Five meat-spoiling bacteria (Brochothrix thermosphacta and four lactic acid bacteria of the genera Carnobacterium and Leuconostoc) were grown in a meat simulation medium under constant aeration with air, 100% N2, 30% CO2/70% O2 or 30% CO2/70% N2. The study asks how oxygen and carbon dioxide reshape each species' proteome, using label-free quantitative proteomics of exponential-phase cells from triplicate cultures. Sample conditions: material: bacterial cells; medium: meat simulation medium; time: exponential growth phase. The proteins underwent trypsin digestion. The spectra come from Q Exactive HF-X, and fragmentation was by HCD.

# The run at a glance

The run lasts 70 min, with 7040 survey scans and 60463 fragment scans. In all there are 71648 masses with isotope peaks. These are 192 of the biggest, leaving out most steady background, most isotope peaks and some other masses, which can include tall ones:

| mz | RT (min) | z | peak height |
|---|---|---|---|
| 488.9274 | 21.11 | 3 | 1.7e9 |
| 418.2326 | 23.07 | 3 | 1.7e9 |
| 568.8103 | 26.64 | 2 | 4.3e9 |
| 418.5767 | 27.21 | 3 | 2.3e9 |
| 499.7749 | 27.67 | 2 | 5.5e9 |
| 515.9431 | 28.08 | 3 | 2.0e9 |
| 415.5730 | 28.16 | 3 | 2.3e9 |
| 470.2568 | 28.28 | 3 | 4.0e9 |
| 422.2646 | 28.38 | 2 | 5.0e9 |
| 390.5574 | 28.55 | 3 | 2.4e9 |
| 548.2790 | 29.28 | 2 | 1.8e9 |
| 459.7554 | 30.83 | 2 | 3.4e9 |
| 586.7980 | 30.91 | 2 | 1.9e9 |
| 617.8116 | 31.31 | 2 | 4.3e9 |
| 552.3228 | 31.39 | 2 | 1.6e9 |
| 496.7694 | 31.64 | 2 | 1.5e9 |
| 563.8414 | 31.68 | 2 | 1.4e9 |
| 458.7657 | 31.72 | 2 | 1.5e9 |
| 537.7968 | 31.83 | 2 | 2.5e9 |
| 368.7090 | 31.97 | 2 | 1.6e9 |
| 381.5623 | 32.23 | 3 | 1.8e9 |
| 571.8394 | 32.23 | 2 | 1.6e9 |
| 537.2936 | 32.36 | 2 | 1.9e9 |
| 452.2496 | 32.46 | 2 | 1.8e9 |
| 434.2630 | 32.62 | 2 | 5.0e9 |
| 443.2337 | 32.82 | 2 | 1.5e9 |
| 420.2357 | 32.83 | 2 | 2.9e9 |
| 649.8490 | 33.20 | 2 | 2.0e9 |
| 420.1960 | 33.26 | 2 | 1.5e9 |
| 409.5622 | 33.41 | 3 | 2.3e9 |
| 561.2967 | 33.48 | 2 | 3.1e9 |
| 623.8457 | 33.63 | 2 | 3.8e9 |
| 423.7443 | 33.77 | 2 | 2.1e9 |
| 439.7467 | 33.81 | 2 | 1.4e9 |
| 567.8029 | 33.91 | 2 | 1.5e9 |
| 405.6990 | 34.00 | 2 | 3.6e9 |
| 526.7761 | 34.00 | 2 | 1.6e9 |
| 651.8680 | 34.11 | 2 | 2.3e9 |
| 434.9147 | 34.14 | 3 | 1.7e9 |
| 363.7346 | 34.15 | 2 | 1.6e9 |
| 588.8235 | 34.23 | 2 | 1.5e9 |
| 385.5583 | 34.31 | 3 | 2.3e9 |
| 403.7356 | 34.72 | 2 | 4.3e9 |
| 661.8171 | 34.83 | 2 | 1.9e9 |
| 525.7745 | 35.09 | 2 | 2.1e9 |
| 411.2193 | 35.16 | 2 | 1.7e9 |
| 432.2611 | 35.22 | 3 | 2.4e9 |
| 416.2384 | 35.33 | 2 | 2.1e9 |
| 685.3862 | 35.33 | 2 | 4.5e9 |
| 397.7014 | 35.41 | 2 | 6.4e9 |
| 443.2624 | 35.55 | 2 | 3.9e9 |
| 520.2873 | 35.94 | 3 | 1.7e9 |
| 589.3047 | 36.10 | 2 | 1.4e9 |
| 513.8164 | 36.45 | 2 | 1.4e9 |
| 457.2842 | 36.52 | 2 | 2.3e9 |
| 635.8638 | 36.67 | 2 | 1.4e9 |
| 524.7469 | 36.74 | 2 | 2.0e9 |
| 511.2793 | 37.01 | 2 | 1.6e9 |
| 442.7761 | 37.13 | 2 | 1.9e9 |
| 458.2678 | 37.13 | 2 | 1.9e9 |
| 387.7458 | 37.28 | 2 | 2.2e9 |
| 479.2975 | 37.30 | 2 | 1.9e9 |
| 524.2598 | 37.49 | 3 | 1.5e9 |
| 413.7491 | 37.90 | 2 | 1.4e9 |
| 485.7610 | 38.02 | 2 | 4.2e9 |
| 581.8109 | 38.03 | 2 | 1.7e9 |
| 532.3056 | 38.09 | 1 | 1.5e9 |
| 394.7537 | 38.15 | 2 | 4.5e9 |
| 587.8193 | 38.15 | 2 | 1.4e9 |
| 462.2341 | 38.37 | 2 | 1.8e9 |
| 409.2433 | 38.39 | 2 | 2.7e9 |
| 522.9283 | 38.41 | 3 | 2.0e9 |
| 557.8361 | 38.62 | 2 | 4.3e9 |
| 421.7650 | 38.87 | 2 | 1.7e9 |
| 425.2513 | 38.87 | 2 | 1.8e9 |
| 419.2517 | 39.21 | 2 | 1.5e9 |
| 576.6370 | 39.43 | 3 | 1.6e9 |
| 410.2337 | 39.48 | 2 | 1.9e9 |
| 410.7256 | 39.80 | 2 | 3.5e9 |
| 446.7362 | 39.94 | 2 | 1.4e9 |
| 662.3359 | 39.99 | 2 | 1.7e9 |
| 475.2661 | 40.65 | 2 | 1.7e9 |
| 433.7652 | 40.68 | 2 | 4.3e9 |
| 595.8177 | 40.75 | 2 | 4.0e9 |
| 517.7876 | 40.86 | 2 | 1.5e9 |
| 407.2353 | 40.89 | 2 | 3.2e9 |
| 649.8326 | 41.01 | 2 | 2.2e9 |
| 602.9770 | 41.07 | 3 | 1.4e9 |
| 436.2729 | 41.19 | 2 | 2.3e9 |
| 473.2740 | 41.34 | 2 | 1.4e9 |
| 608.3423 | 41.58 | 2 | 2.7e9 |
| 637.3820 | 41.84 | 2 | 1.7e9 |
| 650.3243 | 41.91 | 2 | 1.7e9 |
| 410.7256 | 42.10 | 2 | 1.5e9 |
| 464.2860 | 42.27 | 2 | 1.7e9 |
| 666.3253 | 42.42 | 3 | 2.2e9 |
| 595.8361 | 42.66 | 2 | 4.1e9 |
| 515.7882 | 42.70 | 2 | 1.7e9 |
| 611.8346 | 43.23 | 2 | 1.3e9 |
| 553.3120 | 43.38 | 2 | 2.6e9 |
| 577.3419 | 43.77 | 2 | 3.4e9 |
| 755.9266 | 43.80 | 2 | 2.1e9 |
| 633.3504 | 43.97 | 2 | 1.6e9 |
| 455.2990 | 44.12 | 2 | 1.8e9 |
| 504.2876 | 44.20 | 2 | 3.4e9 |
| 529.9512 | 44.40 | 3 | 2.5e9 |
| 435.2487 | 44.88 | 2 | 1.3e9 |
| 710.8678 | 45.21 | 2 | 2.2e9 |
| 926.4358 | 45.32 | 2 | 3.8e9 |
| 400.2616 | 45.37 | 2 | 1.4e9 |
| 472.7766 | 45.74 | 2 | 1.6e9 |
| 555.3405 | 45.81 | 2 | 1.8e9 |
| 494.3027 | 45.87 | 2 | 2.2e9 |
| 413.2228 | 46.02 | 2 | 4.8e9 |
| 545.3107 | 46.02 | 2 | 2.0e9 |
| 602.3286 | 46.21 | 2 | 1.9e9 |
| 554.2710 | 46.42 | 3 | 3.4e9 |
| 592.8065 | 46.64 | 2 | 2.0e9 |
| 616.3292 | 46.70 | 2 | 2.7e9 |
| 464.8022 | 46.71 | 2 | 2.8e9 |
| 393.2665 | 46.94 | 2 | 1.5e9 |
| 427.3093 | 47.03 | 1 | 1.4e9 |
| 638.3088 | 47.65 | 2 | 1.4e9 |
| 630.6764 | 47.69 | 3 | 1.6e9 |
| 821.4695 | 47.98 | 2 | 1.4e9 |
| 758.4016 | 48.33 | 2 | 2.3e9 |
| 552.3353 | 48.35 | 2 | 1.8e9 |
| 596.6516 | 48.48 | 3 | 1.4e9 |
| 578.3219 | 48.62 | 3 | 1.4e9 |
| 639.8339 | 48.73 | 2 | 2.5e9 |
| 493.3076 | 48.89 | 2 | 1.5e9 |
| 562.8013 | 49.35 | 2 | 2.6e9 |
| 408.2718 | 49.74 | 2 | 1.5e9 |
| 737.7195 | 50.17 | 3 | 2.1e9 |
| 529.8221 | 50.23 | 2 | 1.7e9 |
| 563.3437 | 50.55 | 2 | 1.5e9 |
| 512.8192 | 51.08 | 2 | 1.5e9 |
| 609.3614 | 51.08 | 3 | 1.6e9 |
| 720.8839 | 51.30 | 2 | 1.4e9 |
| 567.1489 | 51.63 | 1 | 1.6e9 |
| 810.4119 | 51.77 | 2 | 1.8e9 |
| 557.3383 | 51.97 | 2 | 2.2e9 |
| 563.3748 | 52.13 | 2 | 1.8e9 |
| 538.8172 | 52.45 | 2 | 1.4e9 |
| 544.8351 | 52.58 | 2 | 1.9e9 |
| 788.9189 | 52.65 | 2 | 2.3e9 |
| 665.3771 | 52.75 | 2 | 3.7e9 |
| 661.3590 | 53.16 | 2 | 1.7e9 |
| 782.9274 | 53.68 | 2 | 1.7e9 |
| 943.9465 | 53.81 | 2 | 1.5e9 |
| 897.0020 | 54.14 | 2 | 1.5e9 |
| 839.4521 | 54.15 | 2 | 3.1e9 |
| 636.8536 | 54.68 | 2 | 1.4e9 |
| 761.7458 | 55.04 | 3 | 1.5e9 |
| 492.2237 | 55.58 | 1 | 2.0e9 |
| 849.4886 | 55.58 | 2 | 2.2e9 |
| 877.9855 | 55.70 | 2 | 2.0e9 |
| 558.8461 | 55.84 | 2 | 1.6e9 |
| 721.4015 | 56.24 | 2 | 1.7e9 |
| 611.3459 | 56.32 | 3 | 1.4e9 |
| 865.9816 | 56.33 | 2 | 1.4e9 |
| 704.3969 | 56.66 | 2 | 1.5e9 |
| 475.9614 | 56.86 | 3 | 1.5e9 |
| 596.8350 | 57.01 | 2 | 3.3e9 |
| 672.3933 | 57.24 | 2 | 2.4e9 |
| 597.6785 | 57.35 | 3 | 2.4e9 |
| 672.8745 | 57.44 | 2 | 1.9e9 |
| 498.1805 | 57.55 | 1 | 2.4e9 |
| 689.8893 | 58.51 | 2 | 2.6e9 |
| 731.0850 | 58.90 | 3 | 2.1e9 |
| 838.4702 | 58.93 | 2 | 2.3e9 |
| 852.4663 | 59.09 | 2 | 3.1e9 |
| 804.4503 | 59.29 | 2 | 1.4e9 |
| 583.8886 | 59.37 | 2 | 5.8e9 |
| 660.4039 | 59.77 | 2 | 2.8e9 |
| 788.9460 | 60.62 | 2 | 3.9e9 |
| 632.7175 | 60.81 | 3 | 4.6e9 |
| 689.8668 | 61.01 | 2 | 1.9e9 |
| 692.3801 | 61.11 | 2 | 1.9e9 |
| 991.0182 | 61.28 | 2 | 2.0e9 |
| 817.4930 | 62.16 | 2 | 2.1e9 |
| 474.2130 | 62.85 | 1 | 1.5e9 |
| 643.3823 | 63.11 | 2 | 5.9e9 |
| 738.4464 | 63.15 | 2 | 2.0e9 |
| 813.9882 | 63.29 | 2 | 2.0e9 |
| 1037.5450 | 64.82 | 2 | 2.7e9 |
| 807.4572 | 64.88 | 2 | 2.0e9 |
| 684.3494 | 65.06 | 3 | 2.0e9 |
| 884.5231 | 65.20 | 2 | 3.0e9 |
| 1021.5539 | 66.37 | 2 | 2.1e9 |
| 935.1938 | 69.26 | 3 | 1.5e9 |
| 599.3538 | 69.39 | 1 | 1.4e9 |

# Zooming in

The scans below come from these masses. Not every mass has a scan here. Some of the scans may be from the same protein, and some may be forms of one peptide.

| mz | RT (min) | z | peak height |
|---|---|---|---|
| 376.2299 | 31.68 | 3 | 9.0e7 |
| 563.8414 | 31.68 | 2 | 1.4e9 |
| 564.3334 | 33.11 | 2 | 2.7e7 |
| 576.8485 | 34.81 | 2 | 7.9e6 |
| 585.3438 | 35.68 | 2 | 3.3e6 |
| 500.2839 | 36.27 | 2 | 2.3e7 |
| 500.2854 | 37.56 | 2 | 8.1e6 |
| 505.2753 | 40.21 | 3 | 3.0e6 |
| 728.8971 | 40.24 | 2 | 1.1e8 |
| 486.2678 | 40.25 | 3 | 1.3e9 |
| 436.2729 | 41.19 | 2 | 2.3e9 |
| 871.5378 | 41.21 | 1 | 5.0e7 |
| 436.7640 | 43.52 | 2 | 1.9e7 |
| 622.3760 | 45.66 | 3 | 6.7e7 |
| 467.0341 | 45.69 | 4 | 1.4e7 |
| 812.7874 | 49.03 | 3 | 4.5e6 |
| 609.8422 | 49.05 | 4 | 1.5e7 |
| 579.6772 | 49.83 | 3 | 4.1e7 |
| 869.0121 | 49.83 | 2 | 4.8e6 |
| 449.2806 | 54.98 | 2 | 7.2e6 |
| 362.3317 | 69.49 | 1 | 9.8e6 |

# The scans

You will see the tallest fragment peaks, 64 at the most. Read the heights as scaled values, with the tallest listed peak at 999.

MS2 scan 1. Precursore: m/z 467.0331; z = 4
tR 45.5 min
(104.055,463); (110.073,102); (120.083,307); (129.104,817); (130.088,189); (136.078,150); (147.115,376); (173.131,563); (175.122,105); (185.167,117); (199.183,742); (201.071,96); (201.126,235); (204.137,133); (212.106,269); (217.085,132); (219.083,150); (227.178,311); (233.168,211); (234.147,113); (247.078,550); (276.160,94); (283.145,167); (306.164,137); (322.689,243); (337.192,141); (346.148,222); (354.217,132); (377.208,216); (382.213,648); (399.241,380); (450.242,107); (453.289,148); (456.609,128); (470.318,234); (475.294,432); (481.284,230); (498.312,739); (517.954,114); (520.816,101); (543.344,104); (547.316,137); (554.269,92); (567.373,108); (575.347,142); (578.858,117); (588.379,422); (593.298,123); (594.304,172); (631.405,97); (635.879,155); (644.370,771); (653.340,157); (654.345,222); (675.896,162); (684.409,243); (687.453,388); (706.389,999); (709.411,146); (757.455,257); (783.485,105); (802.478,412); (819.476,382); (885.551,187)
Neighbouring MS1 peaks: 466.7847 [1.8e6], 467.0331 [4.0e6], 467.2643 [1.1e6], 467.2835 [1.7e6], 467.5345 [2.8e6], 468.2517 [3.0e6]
First choice: KGVNVPNASIKLPGITEK
Estimated confidence: very high
From: Pyruvate kinase (pyk, A0A1D2LXA8)
Ion assignments:
(104.055,463) ?; (110.073,102) ?; (120.083,307) ?; (129.104,817) y1-H2O; (130.088,189) y1-NH3; (136.078,150) ?; (147.115,376) y1; (173.131,563) ?; (175.122,105) ?; (185.167,117) ?; (199.183,742) ?; (201.071,96) ?; (201.126,235) ?; (204.137,133) ?; (212.106,269) ?; (217.085,132) ?; (219.083,150) ?; (227.178,311) ?; (233.168,211) ?; (234.147,113) ?; (247.078,550) ?; (276.160,94) y2; (283.145,167) internal PNA; (306.164,137) ?; (322.689,243) y6^2; (337.192,141) ?; (346.148,222) ?; (354.217,132) ?; (377.208,216) y3; (382.213,648) b4-NH3; (399.241,380) b4; (450.242,107) ?; (453.289,148) ?; (456.609,128) y13^3; (470.318,234) a5; (475.294,432) ?; (481.284,230) b5-NH3; (498.312,739) b5; (517.954,114) ?; (520.816,101) ?; (543.344,104) y10^2; (547.316,137) y5; (554.269,92) ?; (567.373,108) ?; (575.347,142) ?; (578.858,117) y11^2; (588.379,422) ?; (593.298,123) ?; (594.304,172) ?; (631.405,97) ?; (635.879,155) y12^2; (644.370,771) y6; (653.340,157) ?; (654.345,222) ?; (675.896,162) y13-NH3^2; (684.409,243) y13^2; (687.453,388) ?; (706.389,999) ?; (709.411,146) b7; (757.455,257) y7; (783.485,105) ?; (802.478,412) ?; (819.476,382) ?; (885.551,187) y8

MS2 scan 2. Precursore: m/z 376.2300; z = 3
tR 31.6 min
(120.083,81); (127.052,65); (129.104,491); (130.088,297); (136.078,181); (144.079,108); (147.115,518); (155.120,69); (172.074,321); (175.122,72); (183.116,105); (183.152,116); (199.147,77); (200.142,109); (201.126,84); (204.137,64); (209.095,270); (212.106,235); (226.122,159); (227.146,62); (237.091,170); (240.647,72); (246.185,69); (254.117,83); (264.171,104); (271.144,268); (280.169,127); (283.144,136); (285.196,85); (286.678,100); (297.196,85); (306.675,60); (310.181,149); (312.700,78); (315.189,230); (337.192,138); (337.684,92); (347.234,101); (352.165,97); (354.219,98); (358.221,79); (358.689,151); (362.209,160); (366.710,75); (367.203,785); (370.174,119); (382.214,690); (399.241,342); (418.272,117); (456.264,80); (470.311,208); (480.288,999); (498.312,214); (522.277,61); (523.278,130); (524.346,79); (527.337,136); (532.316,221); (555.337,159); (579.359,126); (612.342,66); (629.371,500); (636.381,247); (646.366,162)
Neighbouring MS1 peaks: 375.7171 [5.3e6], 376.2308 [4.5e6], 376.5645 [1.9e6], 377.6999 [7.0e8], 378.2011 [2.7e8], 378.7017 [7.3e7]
Compared with scan 1, the neutral mass is about 738.44 Da lighter. The peaks in common include that scan's b4, b5 and y1. Shifted by that mass, divided by the ion's charge: scan 1's y13^2 to 315.189 (y6^2 here).
First choice: KGVNVPNASIK
Estimated confidence: very high
From: Pyruvate kinase (pyk, A0A1D2LXA8)
Ion assignments:
(120.083,81) ?; (127.052,65) ?; (129.104,491) y1-H2O; (130.088,297) y1-NH3; (136.078,181) ?; (144.079,108) ?; (147.115,518) y1; (155.120,69) ?; (172.074,321) ?; (175.122,72) ?; (183.116,105) ?; (183.152,116) ?; (199.147,77) ?; (200.142,109) ?; (201.126,84) y4-NH3^2; (204.137,64) ?; (209.095,270) ?; (212.106,235) ?; (226.122,159) ?; (227.146,62) ?; (237.091,170) ?; (240.647,72) ?; (246.185,69) ?; (254.117,83) ?; (264.171,104) ?; (271.144,268) internal GVN; (280.169,127) ?; (283.144,136) internal PNA; (285.196,85) b3; (286.678,100) ?; (297.196,85) ?; (306.675,60) y6-NH3^2; (310.181,149) ?; (312.700,78) ?; (315.189,230) y6^2; (337.192,138) ?; (337.684,92) ?; (347.234,101) y3; (352.165,97) ?; (354.219,98) ?; (358.221,79) ?; (358.689,151) ?; (362.209,160) ?; (366.710,75) ?; (367.203,785) ?; (370.174,119) ?; (382.214,690) b4-NH3; (399.241,342) b4; (418.272,117) y4; (456.264,80) ?; (470.311,208) ?; (480.288,999) ?; (498.312,214) b5; (522.277,61) ?; (523.278,130) ?; (524.346,79) ?; (527.337,136) ?; (532.316,221) y5; (555.337,159) ?; (579.359,126) ?; (612.342,66) y6-NH3; (629.371,500) y6; (636.381,247) ?; (646.366,162) ?

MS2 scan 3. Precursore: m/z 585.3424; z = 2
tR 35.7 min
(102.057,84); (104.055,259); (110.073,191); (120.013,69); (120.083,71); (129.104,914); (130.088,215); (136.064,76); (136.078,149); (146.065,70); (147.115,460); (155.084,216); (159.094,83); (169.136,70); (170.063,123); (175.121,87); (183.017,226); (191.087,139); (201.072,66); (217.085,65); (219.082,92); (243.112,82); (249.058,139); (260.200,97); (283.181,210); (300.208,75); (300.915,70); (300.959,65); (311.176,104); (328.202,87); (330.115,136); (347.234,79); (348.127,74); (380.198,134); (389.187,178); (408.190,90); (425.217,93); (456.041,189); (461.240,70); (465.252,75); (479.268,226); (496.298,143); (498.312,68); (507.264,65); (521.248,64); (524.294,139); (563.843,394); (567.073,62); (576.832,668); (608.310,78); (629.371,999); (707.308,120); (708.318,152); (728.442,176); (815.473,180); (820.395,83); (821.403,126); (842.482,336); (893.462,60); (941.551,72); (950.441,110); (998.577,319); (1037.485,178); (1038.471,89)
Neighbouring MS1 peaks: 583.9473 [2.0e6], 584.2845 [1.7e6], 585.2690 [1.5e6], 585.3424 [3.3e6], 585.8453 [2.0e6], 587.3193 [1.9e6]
Relative to scan 2, the neutral mass is about 43.00 Da heavier. Recurring here: that scan's y1, y3 and y6. Shifted by that mass: scan 2's b3 to 328.202.
First choice: [Carbamyl]-KGVNVPNASIK
Estimated confidence: high
From: Pyruvate kinase (pyk, A0A1D2LXA8)
Ion assignments:
(102.057,84) ?; (104.055,259) ?; (110.073,191) ?; (120.013,69) ?; (120.083,71) ?; (129.104,914) y1-H2O; (130.088,215) y1-NH3; (136.064,76) ?; (136.078,149) ?; (146.065,70) ?; (147.115,460) y1; (155.084,216) ?; (159.094,83) ?; (169.136,70) ?; (170.063,123) ?; (175.121,87) ?; (183.017,226) ?; (191.087,139) ?; (201.072,66) ?; (217.085,65) ?; (219.082,92) ?; (243.112,82) ?; (249.058,139) ?; (260.200,97) y2; (283.181,210) ?; (300.208,75) a3; (300.915,70) ?; (300.959,65) ?; (311.176,104) b3-NH3; (328.202,87) b3; (330.115,136) ?; (347.234,79) y3; (348.127,74) ?; (380.198,134) ?; (389.187,178) ?; (408.190,90) ?; (425.217,93) b4-NH3; (456.041,189) ?; (461.240,70) ?; (465.252,75) ?; (479.268,226) ?; (496.298,143) ?; (498.312,68) ?; (507.264,65) ?; (521.248,64) ?; (524.294,139) b5-NH3; (563.843,394) ?; (567.073,62) ?; (576.832,668) parent-NH3^2; (608.310,78) ?; (629.371,999) y6; (707.308,120) ?; (708.318,152) ?; (728.442,176) y7; (815.473,180) ?; (820.395,83) ?; (821.403,126) ?; (842.482,336) y8; (893.462,60) b9-NH3; (941.551,72) y9; (950.441,110) ?; (998.577,319) y10; (1037.485,178) ?; (1038.471,89) ?

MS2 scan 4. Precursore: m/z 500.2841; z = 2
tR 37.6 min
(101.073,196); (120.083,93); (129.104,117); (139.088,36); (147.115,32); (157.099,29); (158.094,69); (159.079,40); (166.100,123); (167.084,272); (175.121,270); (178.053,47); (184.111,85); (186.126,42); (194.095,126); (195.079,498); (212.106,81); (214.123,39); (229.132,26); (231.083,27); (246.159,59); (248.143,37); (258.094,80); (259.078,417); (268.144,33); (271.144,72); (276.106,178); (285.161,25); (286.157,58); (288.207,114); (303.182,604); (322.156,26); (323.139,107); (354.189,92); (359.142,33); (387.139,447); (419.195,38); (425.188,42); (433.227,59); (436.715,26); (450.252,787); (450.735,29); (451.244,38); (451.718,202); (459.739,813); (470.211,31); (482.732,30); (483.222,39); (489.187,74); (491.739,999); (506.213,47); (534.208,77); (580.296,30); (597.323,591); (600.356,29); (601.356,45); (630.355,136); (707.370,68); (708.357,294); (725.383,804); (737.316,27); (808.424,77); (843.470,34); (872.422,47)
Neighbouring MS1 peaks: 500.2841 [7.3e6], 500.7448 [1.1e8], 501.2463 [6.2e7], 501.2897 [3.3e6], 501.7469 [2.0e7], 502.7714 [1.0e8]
First choice: none found

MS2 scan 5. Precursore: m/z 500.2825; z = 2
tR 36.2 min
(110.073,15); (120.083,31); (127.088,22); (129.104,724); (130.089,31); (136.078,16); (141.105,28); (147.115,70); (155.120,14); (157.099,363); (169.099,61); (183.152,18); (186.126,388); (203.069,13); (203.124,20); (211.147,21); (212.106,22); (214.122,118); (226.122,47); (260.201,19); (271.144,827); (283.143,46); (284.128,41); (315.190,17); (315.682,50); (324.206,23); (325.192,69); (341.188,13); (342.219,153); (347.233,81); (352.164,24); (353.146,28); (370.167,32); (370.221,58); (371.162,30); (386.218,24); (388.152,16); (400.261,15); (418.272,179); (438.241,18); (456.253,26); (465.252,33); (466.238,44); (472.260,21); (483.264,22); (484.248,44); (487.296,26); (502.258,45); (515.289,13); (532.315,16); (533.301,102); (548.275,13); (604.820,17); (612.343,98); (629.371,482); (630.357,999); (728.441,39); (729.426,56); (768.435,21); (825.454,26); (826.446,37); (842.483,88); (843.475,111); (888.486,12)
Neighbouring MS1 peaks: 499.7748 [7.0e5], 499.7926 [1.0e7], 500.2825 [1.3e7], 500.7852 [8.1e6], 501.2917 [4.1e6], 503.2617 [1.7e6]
Relative to scan 2, this peptide measures about 127.12 Da lighter. Recurring here: that scan's y1, y3 and y4.
First choice: GVNVPN[Deamidated]ASIK
Estimated confidence: very high
From: Pyruvate kinase (pyk, A0A1D2LXA8)
Ion assignments:
(110.073,15) ?; (120.083,31) ?; (127.088,22) ?; (129.104,724) a2; (130.089,31) y1-NH3; (136.078,16) ?; (141.105,28) ?; (147.115,70) y1; (155.120,14) ?; (157.099,363) b2; (169.099,61) ?; (183.152,18) ?; (186.126,388) internal VN-CO; (203.069,13) ?; (203.124,20) ?; (211.147,21) ?; (212.106,22) ?; (214.122,118) internal VN; (226.122,47) ?; (260.201,19) y2; (271.144,827) b3; (283.143,46) ?; (284.128,41) internal PN[Deamidated]A; (315.190,17) ?; (315.682,50) y6^2; (324.206,23) ?; (325.192,69) ?; (341.188,13) ?; (342.219,153) ?; (347.233,81) y3; (352.164,24) ?; (353.146,28) ?; (370.167,32) ?; (370.221,58) ?; (371.162,30) internal PN[Deamidated]AS; (386.218,24) ?; (388.152,16) ?; (400.261,15) y4-H2O; (418.272,179) y4; (438.241,18) ?; (456.253,26) ?; (465.252,33) ?; (466.238,44) ?; (472.260,21) ?; (483.264,22) ?; (484.248,44) internal PN[Deamidated]ASI; (487.296,26) ?; (502.258,45) ?; (515.289,13) y5-H2O; (532.315,16) ?; (533.301,102) y5; (548.275,13) ?; (604.820,17) ?; (612.343,98) y6-H2O; (629.371,482) ?; (630.357,999) y6; (728.441,39) ?; (729.426,56) y7; (768.435,21) ?; (825.454,26) y8-H2O; (826.446,37) y8-NH3; (842.483,88) ?; (843.475,111) y8; (888.486,12) ?

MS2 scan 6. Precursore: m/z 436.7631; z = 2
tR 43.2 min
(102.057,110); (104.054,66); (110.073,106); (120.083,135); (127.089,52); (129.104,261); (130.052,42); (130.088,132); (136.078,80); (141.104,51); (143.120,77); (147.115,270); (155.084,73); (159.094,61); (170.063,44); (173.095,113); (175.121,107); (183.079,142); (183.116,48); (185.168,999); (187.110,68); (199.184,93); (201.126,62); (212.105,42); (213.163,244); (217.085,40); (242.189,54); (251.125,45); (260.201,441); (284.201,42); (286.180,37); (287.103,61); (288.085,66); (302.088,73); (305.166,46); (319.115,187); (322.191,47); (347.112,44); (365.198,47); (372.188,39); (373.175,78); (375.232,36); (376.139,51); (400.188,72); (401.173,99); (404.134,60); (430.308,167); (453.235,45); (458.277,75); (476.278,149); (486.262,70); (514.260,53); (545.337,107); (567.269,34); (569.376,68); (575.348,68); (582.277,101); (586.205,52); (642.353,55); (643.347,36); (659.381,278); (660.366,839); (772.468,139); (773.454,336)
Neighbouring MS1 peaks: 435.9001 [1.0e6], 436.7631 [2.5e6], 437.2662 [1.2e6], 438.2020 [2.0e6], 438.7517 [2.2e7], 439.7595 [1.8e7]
First choice: VLN[Deamidated]DGILK
Estimated confidence: very high
From: Pyruvate kinase (pyk, A0A1D2LXA8)
Ion assignments:
(102.057,110) ?; (104.054,66) ?; (110.073,106) ?; (120.083,135) ?; (127.089,52) ?; (129.104,261) y1-H2O; (130.052,42) ?; (130.088,132) y1-NH3; (136.078,80) ?; (141.104,51) ?; (143.120,77) ?; (147.115,270) y1; (155.084,73) ?; (159.094,61) ?; (170.063,44) ?; (173.095,113) ?; (175.121,107) ?; (183.079,142) ?; (183.116,48) ?; (185.168,999) a2; (187.110,68) ?; (199.184,93) ?; (201.126,62) ?; (212.105,42) ?; (213.163,244) b2; (217.085,40) ?; (242.189,54) y2-H2O; (251.125,45) ?; (260.201,441) y2; (284.201,42) internal GIL; (286.180,37) ?; (287.103,61) ?; (288.085,66) internal N[Deamidated]DG; (302.088,73) ?; (305.166,46) ?; (319.115,187) ?; (322.191,47) ?; (347.112,44) ?; (365.198,47) ?; (372.188,39) ?; (373.175,78) ?; (375.232,36) ?; (376.139,51) ?; (400.188,72) ?; (401.173,99) internal LN[Deamidated]DG; (404.134,60) ?; (430.308,167) y4; (453.235,45) ?; (458.277,75) ?; (476.278,149) ?; (486.262,70) ?; (514.260,53) ?; (545.337,107) y5; (567.269,34) ?; (569.376,68) ?; (575.348,68) ?; (582.277,101) ?; (586.205,52) ?; (642.353,55) y6-H2O; (643.347,36) ?; (659.381,278) ?; (660.366,839) y6; (772.468,139) ?; (773.454,336) y7

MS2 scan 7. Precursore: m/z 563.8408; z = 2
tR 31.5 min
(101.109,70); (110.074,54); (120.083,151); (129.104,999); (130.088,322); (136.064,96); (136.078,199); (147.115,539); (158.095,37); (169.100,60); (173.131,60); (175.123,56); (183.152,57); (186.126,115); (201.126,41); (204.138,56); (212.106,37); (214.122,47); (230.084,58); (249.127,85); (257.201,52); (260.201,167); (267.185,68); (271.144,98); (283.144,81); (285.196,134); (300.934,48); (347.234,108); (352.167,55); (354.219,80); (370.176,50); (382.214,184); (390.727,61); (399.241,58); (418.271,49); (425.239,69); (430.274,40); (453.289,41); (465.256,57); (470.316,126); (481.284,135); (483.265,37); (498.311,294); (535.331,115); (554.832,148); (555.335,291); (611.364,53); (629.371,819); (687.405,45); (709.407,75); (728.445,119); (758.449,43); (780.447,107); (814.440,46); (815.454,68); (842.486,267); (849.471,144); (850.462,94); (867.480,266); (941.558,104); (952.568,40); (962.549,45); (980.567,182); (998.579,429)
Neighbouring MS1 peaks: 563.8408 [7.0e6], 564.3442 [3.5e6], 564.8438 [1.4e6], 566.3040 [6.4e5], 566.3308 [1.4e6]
The same neutral mass as scan 2, in a different charge state and at about the same time. Shared peaks include scan 2's b3, b4, b5, y1, y3, y4 and y6.
First choice: KGVNVPNASIK
Estimated confidence: very high
From: Pyruvate kinase (pyk, A0A1D2LXA8)
Ion assignments:
(101.109,70) a1; (110.074,54) ?; (120.083,151) ?; (129.104,999) y1-H2O; (130.088,322) y1-NH3; (136.064,96) ?; (136.078,199) ?; (147.115,539) y1; (158.095,37) ?; (169.100,60) b2-NH3; (173.131,60) internal SI-CO; (175.123,56) ?; (183.152,57) ?; (186.126,115) b2; (201.126,41) internal SI; (204.138,56) ?; (212.106,37) internal PN; (214.122,47) internal VN; (230.084,58) ?; (249.127,85) ?; (257.201,52) a3; (260.201,167) y2; (267.185,68) b3-H2O; (271.144,98) internal GVN; (283.144,81) internal PNA; (285.196,134) b3; (300.934,48) ?; (347.234,108) y3; (352.167,55) ?; (354.219,80) ?; (370.176,50) internal PNAS; (382.214,184) b4-NH3; (390.727,61) b8^2; (399.241,58) b4; (418.271,49) y4; (425.239,69) b9-H2O^2; (430.274,40) ?; (453.289,41) ?; (465.256,57) ?; (470.316,126) a5; (481.284,135) b5-NH3; (483.265,37) internal PNASI; (498.311,294) b5; (535.331,115) ?; (554.832,148) parent-H2O^2; (555.335,291) ?; (611.364,53) y6-H2O; (629.371,819) y6; (687.405,45) ?; (709.407,75) b7; (728.445,119) y7; (758.449,43) ?; (780.447,107) b8; (814.440,46) ?; (815.454,68) ?; (842.486,267) y8; (849.471,144) b9-H2O; (850.462,94) ?; (867.480,266) b9; (941.558,104) y9; (952.568,40) a10; (962.549,45) b10-H2O; (980.567,182) b10; (998.579,429) y10

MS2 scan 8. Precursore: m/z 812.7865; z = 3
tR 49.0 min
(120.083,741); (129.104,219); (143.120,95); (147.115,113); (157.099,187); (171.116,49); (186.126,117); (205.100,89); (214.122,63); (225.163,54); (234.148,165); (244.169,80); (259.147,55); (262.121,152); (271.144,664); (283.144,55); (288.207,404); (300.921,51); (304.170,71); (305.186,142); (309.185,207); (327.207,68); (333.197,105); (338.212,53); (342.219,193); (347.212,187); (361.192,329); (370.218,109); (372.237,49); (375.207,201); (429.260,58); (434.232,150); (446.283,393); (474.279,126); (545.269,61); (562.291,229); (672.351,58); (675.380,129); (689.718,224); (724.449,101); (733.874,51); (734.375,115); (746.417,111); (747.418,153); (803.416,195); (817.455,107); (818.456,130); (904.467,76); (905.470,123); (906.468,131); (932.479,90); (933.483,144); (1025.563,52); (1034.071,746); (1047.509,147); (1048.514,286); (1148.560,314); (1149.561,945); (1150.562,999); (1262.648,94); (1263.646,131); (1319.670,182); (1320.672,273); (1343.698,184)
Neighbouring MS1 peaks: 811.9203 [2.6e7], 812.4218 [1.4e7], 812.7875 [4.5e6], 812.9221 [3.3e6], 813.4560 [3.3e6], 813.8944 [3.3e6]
Against scan 5, the neutral mass is about 1436.79 Da heavier. Shared peaks include that scan's b2 and b3. Shifted by that mass, divided by the ion's charge: scan 5's y6^2 to 1034.071 (y19^2 here).
First choice: GVNVPNASIKLPGITEKDAEDIR
Estimated confidence: low
From: Pyruvate kinase (pyk, A0A1D2LXA8), if the peptide is right
Ion assignments:
(120.083,741) ?; (129.104,219) a2; (143.120,95) ?; (147.115,113) ?; (157.099,187) b2; (171.116,49) ?; (186.126,117) ?; (205.100,89) ?; (214.122,63) ?; (225.163,54) ?; (234.148,165) ?; (244.169,80) ?; (259.147,55) ?; (262.121,152) ?; (271.144,664) b3; (283.144,55) internal PNA; (288.207,404) y2; (300.921,51) ?; (304.170,71) ?; (305.186,142) ?; (309.185,207) ?; (327.207,68) ?; (333.197,105) ?; (338.212,53) ?; (342.219,193) a4; (347.212,187) ?; (361.192,329) ?; (370.218,109) b4; (372.237,49) ?; (375.207,201) ?; (429.260,58) ?; (434.232,150) ?; (446.283,393) ?; (474.279,126) ?; (545.269,61) ?; (562.291,229) ?; (672.351,58) y12^2; (675.380,129) ?; (689.718,224) ?; (724.449,101) ?; (733.874,51) ?; (734.375,115) ?; (746.417,111) ?; (747.418,153) ?; (803.416,195) ?; (817.455,107) ?; (818.456,130) ?; (904.467,76) ?; (905.470,123) ?; (906.468,131) ?; (932.479,90) ?; (933.483,144) ?; (1025.563,52) y19-NH3^2; (1034.071,746) y19^2; (1047.509,147) ?; (1048.514,286) ?; (1148.560,314) ?; (1149.561,945) ?; (1150.562,999) ?; (1262.648,94) ?; (1263.646,131) ?; (1319.670,182) ?; (1320.672,273) ?; (1343.698,184) y12
Likely co-fragmented peptide: VGFGITDDAAIQEASK, 2+, precursor 811.42. Ions: 147.115: y1, 234.148: y2, 304.170: b3, 305.186: y3, 361.192: b4, 434.232: y4, 474.279: b5, 562.291: y5, 675.380: y6, 746.417: y7, 817.455: y8, 932.479: y9, 1047.509: y10, 1148.560: y11

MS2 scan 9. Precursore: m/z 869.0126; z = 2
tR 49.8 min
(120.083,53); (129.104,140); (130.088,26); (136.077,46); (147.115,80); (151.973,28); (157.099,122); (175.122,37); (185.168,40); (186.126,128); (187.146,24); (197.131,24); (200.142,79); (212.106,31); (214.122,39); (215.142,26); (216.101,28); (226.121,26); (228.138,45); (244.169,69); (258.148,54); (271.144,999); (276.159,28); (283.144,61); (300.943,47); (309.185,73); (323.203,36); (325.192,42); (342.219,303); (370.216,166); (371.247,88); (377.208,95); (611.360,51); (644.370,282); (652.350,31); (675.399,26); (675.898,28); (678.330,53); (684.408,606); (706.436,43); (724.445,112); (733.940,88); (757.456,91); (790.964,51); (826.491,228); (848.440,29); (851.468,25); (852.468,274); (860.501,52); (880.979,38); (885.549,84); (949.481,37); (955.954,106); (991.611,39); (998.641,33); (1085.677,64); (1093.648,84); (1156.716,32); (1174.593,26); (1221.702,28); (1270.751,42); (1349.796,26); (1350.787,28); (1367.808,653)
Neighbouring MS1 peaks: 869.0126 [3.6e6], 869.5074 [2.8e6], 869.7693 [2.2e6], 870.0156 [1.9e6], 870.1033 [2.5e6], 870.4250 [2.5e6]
Relative to scan 1, the neutral mass is about 128.09 Da lighter. Shared peaks include that scan's y1, y2, y3, y6, y7, y8 and y13^2. Shifted by that mass: that scan's b4 to 271.144 (b3 here), b5 to 370.216 (b4 here).
First choice: GVNVPNASIKLPGITEK
Estimated confidence: very high
From: Pyruvate kinase (pyk, A0A1D2LXA8)
Ion assignments:
(120.083,53) ?; (129.104,140) a2; (130.088,26) y1-NH3; (136.077,46) ?; (147.115,80) y1; (151.973,28) ?; (157.099,122) b2; (175.122,37) ?; (185.168,40) ?; (186.126,128) internal VN-CO; (187.146,24) internal IT-CO; (197.131,24) internal VP; (200.142,79) ?; (212.106,31) internal PN; (214.122,39) internal VN; (215.142,26) internal IT; (216.101,28) ?; (226.121,26) ?; (228.138,45) ?; (244.169,69) ?; (258.148,54) y2-H2O; (271.144,999) b3; (276.159,28) y2; (283.144,61) internal PNA; (300.943,47) ?; (309.185,73) ?; (323.203,36) ?; (325.192,42) ?; (342.219,303) a4; (370.216,166) b4; (371.247,88) ?; (377.208,95) y3; (611.360,51) internal PNASIK; (644.370,282) y6; (652.350,31) b7; (675.399,26) y13-H2O^2; (675.898,28) y13-NH3^2; (678.330,53) ?; (684.408,606) y13^2; (706.436,43) ?; (724.445,112) ?; (733.940,88) y14^2; (757.456,91) y7; (790.964,51) y15^2; (826.491,228) ?; (848.440,29) ?; (851.468,25) ?; (852.468,274) b9; (860.501,52) parent-NH3^2; (880.979,38) ?; (885.549,84) y8; (949.481,37) ?; (955.954,106) ?; (991.611,39) ?; (998.641,33) y9; (1085.677,64) y10; (1093.648,84) b11; (1156.716,32) y11; (1174.593,26) ?; (1221.702,28) ?; (1270.751,42) y12; (1349.796,26) y13-H2O; (1350.787,28) y13-NH3; (1367.808,653) y13

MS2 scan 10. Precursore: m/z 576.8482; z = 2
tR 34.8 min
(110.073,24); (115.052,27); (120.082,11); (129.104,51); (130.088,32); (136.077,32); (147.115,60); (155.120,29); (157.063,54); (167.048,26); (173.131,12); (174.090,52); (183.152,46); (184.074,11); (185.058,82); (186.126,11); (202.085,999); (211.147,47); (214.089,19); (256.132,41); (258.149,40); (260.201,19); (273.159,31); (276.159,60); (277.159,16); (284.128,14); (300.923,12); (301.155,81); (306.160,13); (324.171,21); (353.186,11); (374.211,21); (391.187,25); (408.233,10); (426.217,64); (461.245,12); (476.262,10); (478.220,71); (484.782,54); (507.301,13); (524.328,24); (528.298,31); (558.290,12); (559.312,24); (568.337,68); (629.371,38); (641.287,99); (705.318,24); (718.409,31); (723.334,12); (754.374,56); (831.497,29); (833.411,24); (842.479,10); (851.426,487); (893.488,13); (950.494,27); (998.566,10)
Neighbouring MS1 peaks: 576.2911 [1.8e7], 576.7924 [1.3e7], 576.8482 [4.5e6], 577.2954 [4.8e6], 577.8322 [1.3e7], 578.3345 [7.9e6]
First choice: [Delta:H(2)C(2)]-KGVNVPNASIK
Estimated confidence: very low
From: Pyruvate kinase (pyk, A0A1D2LXA8), if the peptide is right
Ion assignments:
(110.073,24) ?; (115.052,27) ?; (120.082,11) ?; (129.104,51) y1-H2O; (130.088,32) y1-NH3; (136.077,32) ?; (147.115,60) y1; (155.120,29) b1; (157.063,54) ?; (167.048,26) ?; (173.131,12) ?; (174.090,52) ?; (183.152,46) ?; (184.074,11) ?; (185.058,82) ?; (186.126,11) ?; (202.085,999) ?; (211.147,47) ?; (214.089,19) ?; (256.132,41) ?; (258.149,40) y5-NH3^2; (260.201,19) y2; (273.159,31) ?; (276.159,60) ?; (277.159,16) ?; (284.128,14) ?; (300.923,12) ?; (301.155,81) ?; (306.160,13) ?; (324.171,21) ?; (353.186,11) ?; (374.211,21) ?; (391.187,25) ?; (408.233,10) b4-NH3; (426.217,64) ?; (461.245,12) ?; (476.262,10) ?; (478.220,71) ?; (484.782,54) ?; (507.301,13) b5-NH3; (524.328,24) b5; (528.298,31) ?; (558.290,12) ?; (559.312,24) ?; (568.337,68) parent-NH3^2; (629.371,38) y6; (641.287,99) ?; (705.318,24) ?; (718.409,31) ?; (723.334,12) ?; (754.374,56) ?; (831.497,29) ?; (833.411,24) ?; (842.479,10) y8; (851.426,487) ?; (893.488,13) ?; (950.494,27) ?; (998.566,10) ?

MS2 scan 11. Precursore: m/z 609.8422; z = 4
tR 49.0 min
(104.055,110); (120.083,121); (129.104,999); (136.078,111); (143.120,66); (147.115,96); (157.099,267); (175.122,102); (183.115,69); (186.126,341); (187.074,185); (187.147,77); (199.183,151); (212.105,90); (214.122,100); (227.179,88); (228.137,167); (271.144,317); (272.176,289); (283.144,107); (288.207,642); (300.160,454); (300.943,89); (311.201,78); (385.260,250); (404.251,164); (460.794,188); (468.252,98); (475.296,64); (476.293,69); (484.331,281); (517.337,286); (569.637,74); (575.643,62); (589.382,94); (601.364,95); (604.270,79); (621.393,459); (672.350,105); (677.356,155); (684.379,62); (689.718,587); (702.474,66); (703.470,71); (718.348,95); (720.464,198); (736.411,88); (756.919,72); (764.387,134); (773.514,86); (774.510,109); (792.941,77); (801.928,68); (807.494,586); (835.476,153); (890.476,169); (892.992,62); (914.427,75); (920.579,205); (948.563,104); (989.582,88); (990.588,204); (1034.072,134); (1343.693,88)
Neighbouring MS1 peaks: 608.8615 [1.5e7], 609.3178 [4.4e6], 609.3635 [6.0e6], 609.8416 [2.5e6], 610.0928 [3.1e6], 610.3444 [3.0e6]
Against scan 9, this peptide measures about 699.33 Da heavier. Recurring here: that scan's b2 and b3. Moved by the same mass, divided by the ion's charge: scan 9's y6 to 1343.693 (y12 here), y13^2 to 1034.072 (y19^2 here).
First choice: GVNVPNASIKLPGITEKDAEDIR
Estimated confidence: high
From: Pyruvate kinase (pyk, A0A1D2LXA8)
Ion assignments:
(104.055,110) ?; (120.083,121) ?; (129.104,999) a2; (136.078,111) ?; (143.120,66) ?; (147.115,96) ?; (157.099,267) b2; (175.122,102) y1; (183.115,69) ?; (186.126,341) ?; (187.074,185) ?; (187.147,77) ?; (199.183,151) ?; (212.105,90) ?; (214.122,100) ?; (227.179,88) ?; (228.137,167) ?; (271.144,317) b3; (272.176,289) ?; (283.144,107) internal PNA; (288.207,642) y2; (300.160,454) ?; (300.943,89) ?; (311.201,78) ?; (385.260,250) ?; (404.251,164) ?; (460.794,188) ?; (468.252,98) ?; (475.296,64) ?; (476.293,69) ?; (484.331,281) ?; (517.337,286) ?; (569.637,74) ?; (575.643,62) ?; (589.382,94) ?; (601.364,95) ?; (604.270,79) ?; (621.393,459) ?; (672.350,105) y12^2; (677.356,155) ?; (684.379,62) ?; (689.718,587) y19^3; (702.474,66) ?; (703.470,71) ?; (718.348,95) y6; (720.464,198) ?; (736.411,88) ?; (756.919,72) ?; (764.387,134) ?; (773.514,86) ?; (774.510,109) ?; (792.941,77) y14^2; (801.928,68) ?; (807.494,586) ?; (835.476,153) ?; (890.476,169) ?; (892.992,62) y16^2; (914.427,75) ?; (920.579,205) ?; (948.563,104) ?; (989.582,88) ?; (990.588,204) ?; (1034.072,134) y19^2; (1343.693,88) y12

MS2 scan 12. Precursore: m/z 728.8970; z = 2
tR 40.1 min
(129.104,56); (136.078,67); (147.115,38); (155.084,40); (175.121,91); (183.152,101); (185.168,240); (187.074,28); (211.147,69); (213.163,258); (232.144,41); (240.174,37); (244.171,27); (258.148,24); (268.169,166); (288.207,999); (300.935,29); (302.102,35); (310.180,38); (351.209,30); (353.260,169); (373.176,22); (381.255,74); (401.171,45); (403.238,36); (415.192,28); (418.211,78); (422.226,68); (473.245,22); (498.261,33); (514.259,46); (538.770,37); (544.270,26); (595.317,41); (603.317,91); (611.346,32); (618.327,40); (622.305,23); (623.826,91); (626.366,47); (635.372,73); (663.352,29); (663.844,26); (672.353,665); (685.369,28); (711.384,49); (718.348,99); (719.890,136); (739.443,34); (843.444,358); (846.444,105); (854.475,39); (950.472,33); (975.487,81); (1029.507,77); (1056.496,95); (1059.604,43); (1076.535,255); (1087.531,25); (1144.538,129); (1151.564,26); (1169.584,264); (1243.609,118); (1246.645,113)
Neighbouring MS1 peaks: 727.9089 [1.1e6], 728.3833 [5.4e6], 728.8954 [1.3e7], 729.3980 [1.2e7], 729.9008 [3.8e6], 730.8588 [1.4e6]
Compared with scan 11, this peptide measures about 979.56 Da lighter. Recurring here: scan 11's y1, y2, y6 and y12^2.
First choice: LPGITEKDAEDIR
Estimated confidence: very high
From: Pyruvate kinase (pyk, A0A1D2LXA8)
Ion assignments:
(129.104,56) ?; (136.078,67) ?; (147.115,38) ?; (155.084,40) internal PG; (175.121,91) y1; (183.152,101) a2; (185.168,240) ?; (187.074,28) internal DA; (211.147,69) b2; (213.163,258) ?; (232.144,41) ?; (240.174,37) a3; (244.171,27) ?; (258.148,24) internal EK; (268.169,166) b3; (288.207,999) y2; (300.935,29) ?; (302.102,35) ?; (310.180,38) ?; (351.209,30) ?; (353.260,169) a4; (373.176,22) internal EKD; (381.255,74) b4; (401.171,45) ?; (403.238,36) y3; (415.192,28) ?; (418.211,78) ?; (422.226,68) ?; (473.245,22) ?; (498.261,33) internal PGITE; (514.259,46) ?; (538.770,37) y9^2; (544.270,26) ?; (595.317,41) y10^2; (603.317,91) y5; (611.346,32) b6; (618.327,40) ?; (622.305,23) ?; (623.826,91) y11^2; (626.366,47) ?; (635.372,73) ?; (663.352,29) y12-H2O^2; (663.844,26) y12-NH3^2; (672.353,665) y12^2; (685.369,28) ?; (711.384,49) ?; (718.348,99) y6; (719.890,136) parent-H2O^2; (739.443,34) b7; (843.444,358) ?; (846.444,105) y7; (854.475,39) b8; (950.472,33) ?; (975.487,81) y8; (1029.507,77) ?; (1056.496,95) ?; (1059.604,43) ?; (1076.535,255) y9; (1087.531,25) ?; (1144.538,129) ?; (1151.564,26) b11-H2O; (1169.584,264) b11; (1243.609,118) ?; (1246.645,113) y11

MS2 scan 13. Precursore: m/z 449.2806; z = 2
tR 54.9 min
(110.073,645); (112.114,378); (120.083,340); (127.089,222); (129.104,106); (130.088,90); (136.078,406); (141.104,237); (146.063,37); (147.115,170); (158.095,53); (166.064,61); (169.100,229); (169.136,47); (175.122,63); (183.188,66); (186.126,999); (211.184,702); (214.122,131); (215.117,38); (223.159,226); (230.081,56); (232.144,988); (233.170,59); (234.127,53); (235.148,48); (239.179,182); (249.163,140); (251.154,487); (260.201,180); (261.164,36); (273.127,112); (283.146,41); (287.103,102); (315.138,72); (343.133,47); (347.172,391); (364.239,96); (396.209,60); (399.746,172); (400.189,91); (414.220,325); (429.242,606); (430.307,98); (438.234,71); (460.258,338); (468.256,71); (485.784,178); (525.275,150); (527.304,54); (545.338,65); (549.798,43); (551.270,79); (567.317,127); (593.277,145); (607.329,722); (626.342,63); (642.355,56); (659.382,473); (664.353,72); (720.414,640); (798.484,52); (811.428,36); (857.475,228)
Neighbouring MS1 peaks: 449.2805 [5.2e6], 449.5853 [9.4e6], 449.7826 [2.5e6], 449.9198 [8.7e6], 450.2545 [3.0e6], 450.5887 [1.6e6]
First choice: no peptide assigned

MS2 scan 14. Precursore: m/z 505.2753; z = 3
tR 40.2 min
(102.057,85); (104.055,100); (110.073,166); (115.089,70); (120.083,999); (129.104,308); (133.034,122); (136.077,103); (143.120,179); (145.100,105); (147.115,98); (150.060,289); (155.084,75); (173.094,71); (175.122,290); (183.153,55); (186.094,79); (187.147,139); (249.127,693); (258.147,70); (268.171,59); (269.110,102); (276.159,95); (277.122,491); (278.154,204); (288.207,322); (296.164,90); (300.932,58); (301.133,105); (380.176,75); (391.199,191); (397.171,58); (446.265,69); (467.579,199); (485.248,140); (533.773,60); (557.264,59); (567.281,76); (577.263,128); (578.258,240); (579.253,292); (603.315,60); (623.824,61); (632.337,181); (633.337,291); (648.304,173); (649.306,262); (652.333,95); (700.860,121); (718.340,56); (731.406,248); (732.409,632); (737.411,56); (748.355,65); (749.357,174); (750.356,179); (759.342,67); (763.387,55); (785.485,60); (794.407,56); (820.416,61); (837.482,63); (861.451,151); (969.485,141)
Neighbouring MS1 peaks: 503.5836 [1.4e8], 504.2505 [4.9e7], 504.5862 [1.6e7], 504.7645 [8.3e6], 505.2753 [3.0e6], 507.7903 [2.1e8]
First choice: LPGITEK[Carbamidomethyl]DAEDIR
Estimated confidence: very low
Other contenders: LPGITE[Carbamidomethyl]KDAEDIR [very low]
Same sequence; the site is what is uncertain.
From: Pyruvate kinase (pyk, A0A1D2LXA8), if the peptide is right
Ion assignments (best match):
(102.057,85) immonium E; (104.055,100) ?; (110.073,166) ?; (115.089,70) ?; (120.083,999) ?; (129.104,308) ?; (133.034,122) ?; (136.077,103) ?; (143.120,179) ?; (145.100,105) ?; (147.115,98) ?; (150.060,289) ?; (155.084,75) ?; (173.094,71) ?; (175.122,290) y1; (183.153,55) a2; (186.094,79) ?; (187.147,139) ?; (249.127,693) ?; (258.147,70) ?; (268.171,59) b3; (269.110,102) ?; (276.159,95) ?; (277.122,491) ?; (278.154,204) ?; (288.207,322) y2; (296.164,90) ?; (300.932,58) ?; (301.133,105) ?; (380.176,75) ?; (391.199,191) ?; (397.171,58) ?; (446.265,69) ?; (467.579,199) y12^3; (485.248,140) ?; (533.773,60) ?; (557.264,59) ?; (567.281,76) y9^2; (577.263,128) ?; (578.258,240) ?; (579.253,292) ?; (603.315,60) y5; (623.824,61) y10^2; (632.337,181) ?; (633.337,291) ?; (648.304,173) ?; (649.306,262) ?; (652.333,95) y11^2; (700.860,121) y12^2; (718.340,56) y6; (731.406,248) ?; (732.409,632) ?; (737.411,56) ?; (748.355,65) ?; (749.357,174) ?; (750.356,179) ?; (759.342,67) ?; (763.387,55) ?; (785.485,60) ?; (794.407,56) ?; (820.416,61) ?; (837.482,63) ?; (861.451,151) ?; (969.485,141) ?

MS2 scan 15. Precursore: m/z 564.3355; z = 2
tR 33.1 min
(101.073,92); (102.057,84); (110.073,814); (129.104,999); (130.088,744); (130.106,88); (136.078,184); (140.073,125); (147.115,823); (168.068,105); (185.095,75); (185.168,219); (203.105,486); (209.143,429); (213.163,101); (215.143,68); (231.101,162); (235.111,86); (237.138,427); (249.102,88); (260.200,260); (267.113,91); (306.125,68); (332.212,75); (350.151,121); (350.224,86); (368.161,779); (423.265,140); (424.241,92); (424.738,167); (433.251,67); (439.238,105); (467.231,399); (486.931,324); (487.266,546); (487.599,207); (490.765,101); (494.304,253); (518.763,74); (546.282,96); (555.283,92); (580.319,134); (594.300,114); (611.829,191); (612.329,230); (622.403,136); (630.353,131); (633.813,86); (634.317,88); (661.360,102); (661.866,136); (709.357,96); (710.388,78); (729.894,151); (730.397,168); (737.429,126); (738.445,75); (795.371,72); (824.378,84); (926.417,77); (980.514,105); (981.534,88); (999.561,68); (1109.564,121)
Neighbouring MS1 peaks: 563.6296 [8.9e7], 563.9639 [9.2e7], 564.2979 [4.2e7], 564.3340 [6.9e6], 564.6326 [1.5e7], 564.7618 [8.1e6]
Relative to scan 7, this peptide measures about 0.99 Da heavier. Recurring here: scan 7's y1 and y2. Shifted by that mass: scan 7's b7 to 710.388, y6 to 630.353, y10 to 999.561.
First choice: KGVNVPN[Deamidated]ASIK
Estimated confidence: high
From: Pyruvate kinase (pyk, A0A1D2LXA8)
Ion assignments:
(101.073,92) ?; (102.057,84) ?; (110.073,814) ?; (129.104,999) y1-H2O; (130.088,744) y1-NH3; (130.106,88) ?; (136.078,184) ?; (140.073,125) ?; (147.115,823) y1; (168.068,105) ?; (185.095,75) ?; (185.168,219) ?; (203.105,486) ?; (209.143,429) ?; (213.163,101) ?; (215.143,68) ?; (231.101,162) ?; (235.111,86) ?; (237.138,427) ?; (249.102,88) ?; (260.200,260) y2; (267.113,91) ?; (306.125,68) ?; (332.212,75) ?; (350.151,121) ?; (350.224,86) ?; (368.161,779) ?; (423.265,140) ?; (424.241,92) ?; (424.738,167) ?; (433.251,67) ?; (439.238,105) ?; (467.231,399) ?; (486.931,324) ?; (487.266,546) ?; (487.599,207) ?; (490.765,101) ?; (494.304,253) ?; (518.763,74) ?; (546.282,96) ?; (555.283,92) ?; (580.319,134) ?; (594.300,114) ?; (611.829,191) ?; (612.329,230) ?; (622.403,136) ?; (630.353,131) y6; (633.813,86) ?; (634.317,88) ?; (661.360,102) ?; (661.866,136) ?; (709.357,96) ?; (710.388,78) b7; (729.894,151) ?; (730.397,168) ?; (737.429,126) ?; (738.445,75) ?; (795.371,72) ?; (824.378,84) ?; (926.417,77) ?; (980.514,105) ?; (981.534,88) ?; (999.561,68) y10; (1109.564,121) ?

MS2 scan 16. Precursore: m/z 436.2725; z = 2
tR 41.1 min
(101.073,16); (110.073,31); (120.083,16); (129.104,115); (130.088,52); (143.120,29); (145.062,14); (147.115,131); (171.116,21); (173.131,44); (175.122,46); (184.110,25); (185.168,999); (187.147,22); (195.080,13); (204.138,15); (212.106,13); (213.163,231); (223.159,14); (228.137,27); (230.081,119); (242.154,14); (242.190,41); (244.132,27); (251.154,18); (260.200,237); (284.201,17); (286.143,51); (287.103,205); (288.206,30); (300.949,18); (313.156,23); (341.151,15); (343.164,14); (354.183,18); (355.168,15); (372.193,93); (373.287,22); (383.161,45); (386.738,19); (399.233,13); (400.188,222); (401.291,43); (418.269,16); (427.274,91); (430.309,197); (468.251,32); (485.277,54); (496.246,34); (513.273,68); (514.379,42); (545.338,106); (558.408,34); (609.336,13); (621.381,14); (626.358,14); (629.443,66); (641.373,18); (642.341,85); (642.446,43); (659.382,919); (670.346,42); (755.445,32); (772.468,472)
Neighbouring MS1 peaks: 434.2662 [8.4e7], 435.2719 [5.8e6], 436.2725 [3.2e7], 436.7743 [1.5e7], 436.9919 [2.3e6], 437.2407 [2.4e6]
Compared with scan 6, the neutral mass is about 0.98 Da lighter. The peaks in common include that scan's b2, y1, y2, y4 and y5. Moved by the same mass: scan 6's y6 to 659.382, y7 to 772.468.
First choice: VLNDGILK
Estimated confidence: very high
From: Pyruvate kinase (pyk, A0A1D2LXA8)
Ion assignments:
(101.073,16) ?; (110.073,31) ?; (120.083,16) ?; (129.104,115) y1-H2O; (130.088,52) y1-NH3; (143.120,29) internal GI-CO; (145.062,14) ?; (147.115,131) y1; (171.116,21) internal GI; (173.131,44) ?; (175.122,46) ?; (184.110,25) ?; (185.168,999) a2; (187.147,22) ?; (195.080,13) ?; (204.138,15) ?; (212.106,13) ?; (213.163,231) b2; (223.159,14) ?; (228.137,27) internal LN; (230.081,119) internal ND; (242.154,14) ?; (242.190,41) y2-H2O; (244.132,27) ?; (251.154,18) ?; (260.200,237) y2; (284.201,17) internal GIL; (286.143,51) internal DGI; (287.103,205) internal NDG; (288.206,30) ?; (300.949,18) ?; (313.156,23) ?; (341.151,15) ?; (343.164,14) internal LND; (354.183,18) ?; (355.168,15) ?; (372.193,93) ?; (373.287,22) y3; (383.161,45) ?; (386.738,19) y7^2; (399.233,13) internal DGIL; (400.188,222) internal LNDG; (401.291,43) ?; (418.269,16) ?; (427.274,91) ?; (430.309,197) y4; (468.251,32) ?; (485.277,54) ?; (496.246,34) ?; (513.273,68) ?; (514.379,42) ?; (545.338,106) y5; (558.408,34) ?; (609.336,13) ?; (621.381,14) ?; (626.358,14) ?; (629.443,66) ?; (641.373,18) y6-H2O; (642.341,85) ?; (642.446,43) ?; (659.382,919) y6; (670.346,42) ?; (755.445,32) y7-NH3; (772.468,472) y7

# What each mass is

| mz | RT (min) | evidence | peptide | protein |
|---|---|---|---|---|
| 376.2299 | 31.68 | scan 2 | KGVNVPNASIK | pyk |
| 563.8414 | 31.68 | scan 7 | KGVNVPNASIK | pyk |
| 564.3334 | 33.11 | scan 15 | KGVNVPN[Deamidated]ASIK | pyk |
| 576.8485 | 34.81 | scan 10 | [Delta:H(2)C(2)]-KGVNVPNASIK (only a guess) | pyk, if the peptide is right |
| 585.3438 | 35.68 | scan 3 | [Carbamyl]-KGVNVPNASIK | pyk |
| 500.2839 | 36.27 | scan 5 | GVNVPN[Deamidated]ASIK | pyk |
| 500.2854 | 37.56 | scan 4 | unlabelled | - |
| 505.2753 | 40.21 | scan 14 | LPGITEK[Carbamidomethyl]DAEDIR (only a guess) | pyk, if the peptide is right |
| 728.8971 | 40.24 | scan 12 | LPGITEKDAEDIR | pyk |
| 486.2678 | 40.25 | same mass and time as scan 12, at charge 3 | LPGITEKDAEDIR | pyk |
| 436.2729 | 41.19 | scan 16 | VLNDGILK | pyk |
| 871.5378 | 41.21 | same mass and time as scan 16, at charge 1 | VLNDGILK | pyk |
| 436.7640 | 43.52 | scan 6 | VLN[Deamidated]DGILK | pyk |
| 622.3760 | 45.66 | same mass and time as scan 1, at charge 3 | KGVNVPNASIKLPGITEK | pyk |
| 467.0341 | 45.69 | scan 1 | KGVNVPNASIKLPGITEK | pyk |
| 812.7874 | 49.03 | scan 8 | GVNVPNASIKLPGITEKDAEDIR (uncertain) | pyk, if the peptide is right |
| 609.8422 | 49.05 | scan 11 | GVNVPNASIKLPGITEKDAEDIR | pyk |
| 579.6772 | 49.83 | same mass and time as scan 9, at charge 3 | GVNVPNASIKLPGITEK | pyk |
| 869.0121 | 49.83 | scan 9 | GVNVPNASIKLPGITEK | pyk |
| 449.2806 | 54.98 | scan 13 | unlabelled | - |
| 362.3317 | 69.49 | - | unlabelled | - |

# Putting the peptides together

- Scans 1, 2, 3, 5, 6, 7, 9, 11, 12, 15 and 16: 7 peptides of Pyruvate kinase (pyk, A0A1D2LXA8). These scans cover residues 147-154 and 157-180 of its 474 residues. Scans 8, 10 and 14 may belong here too.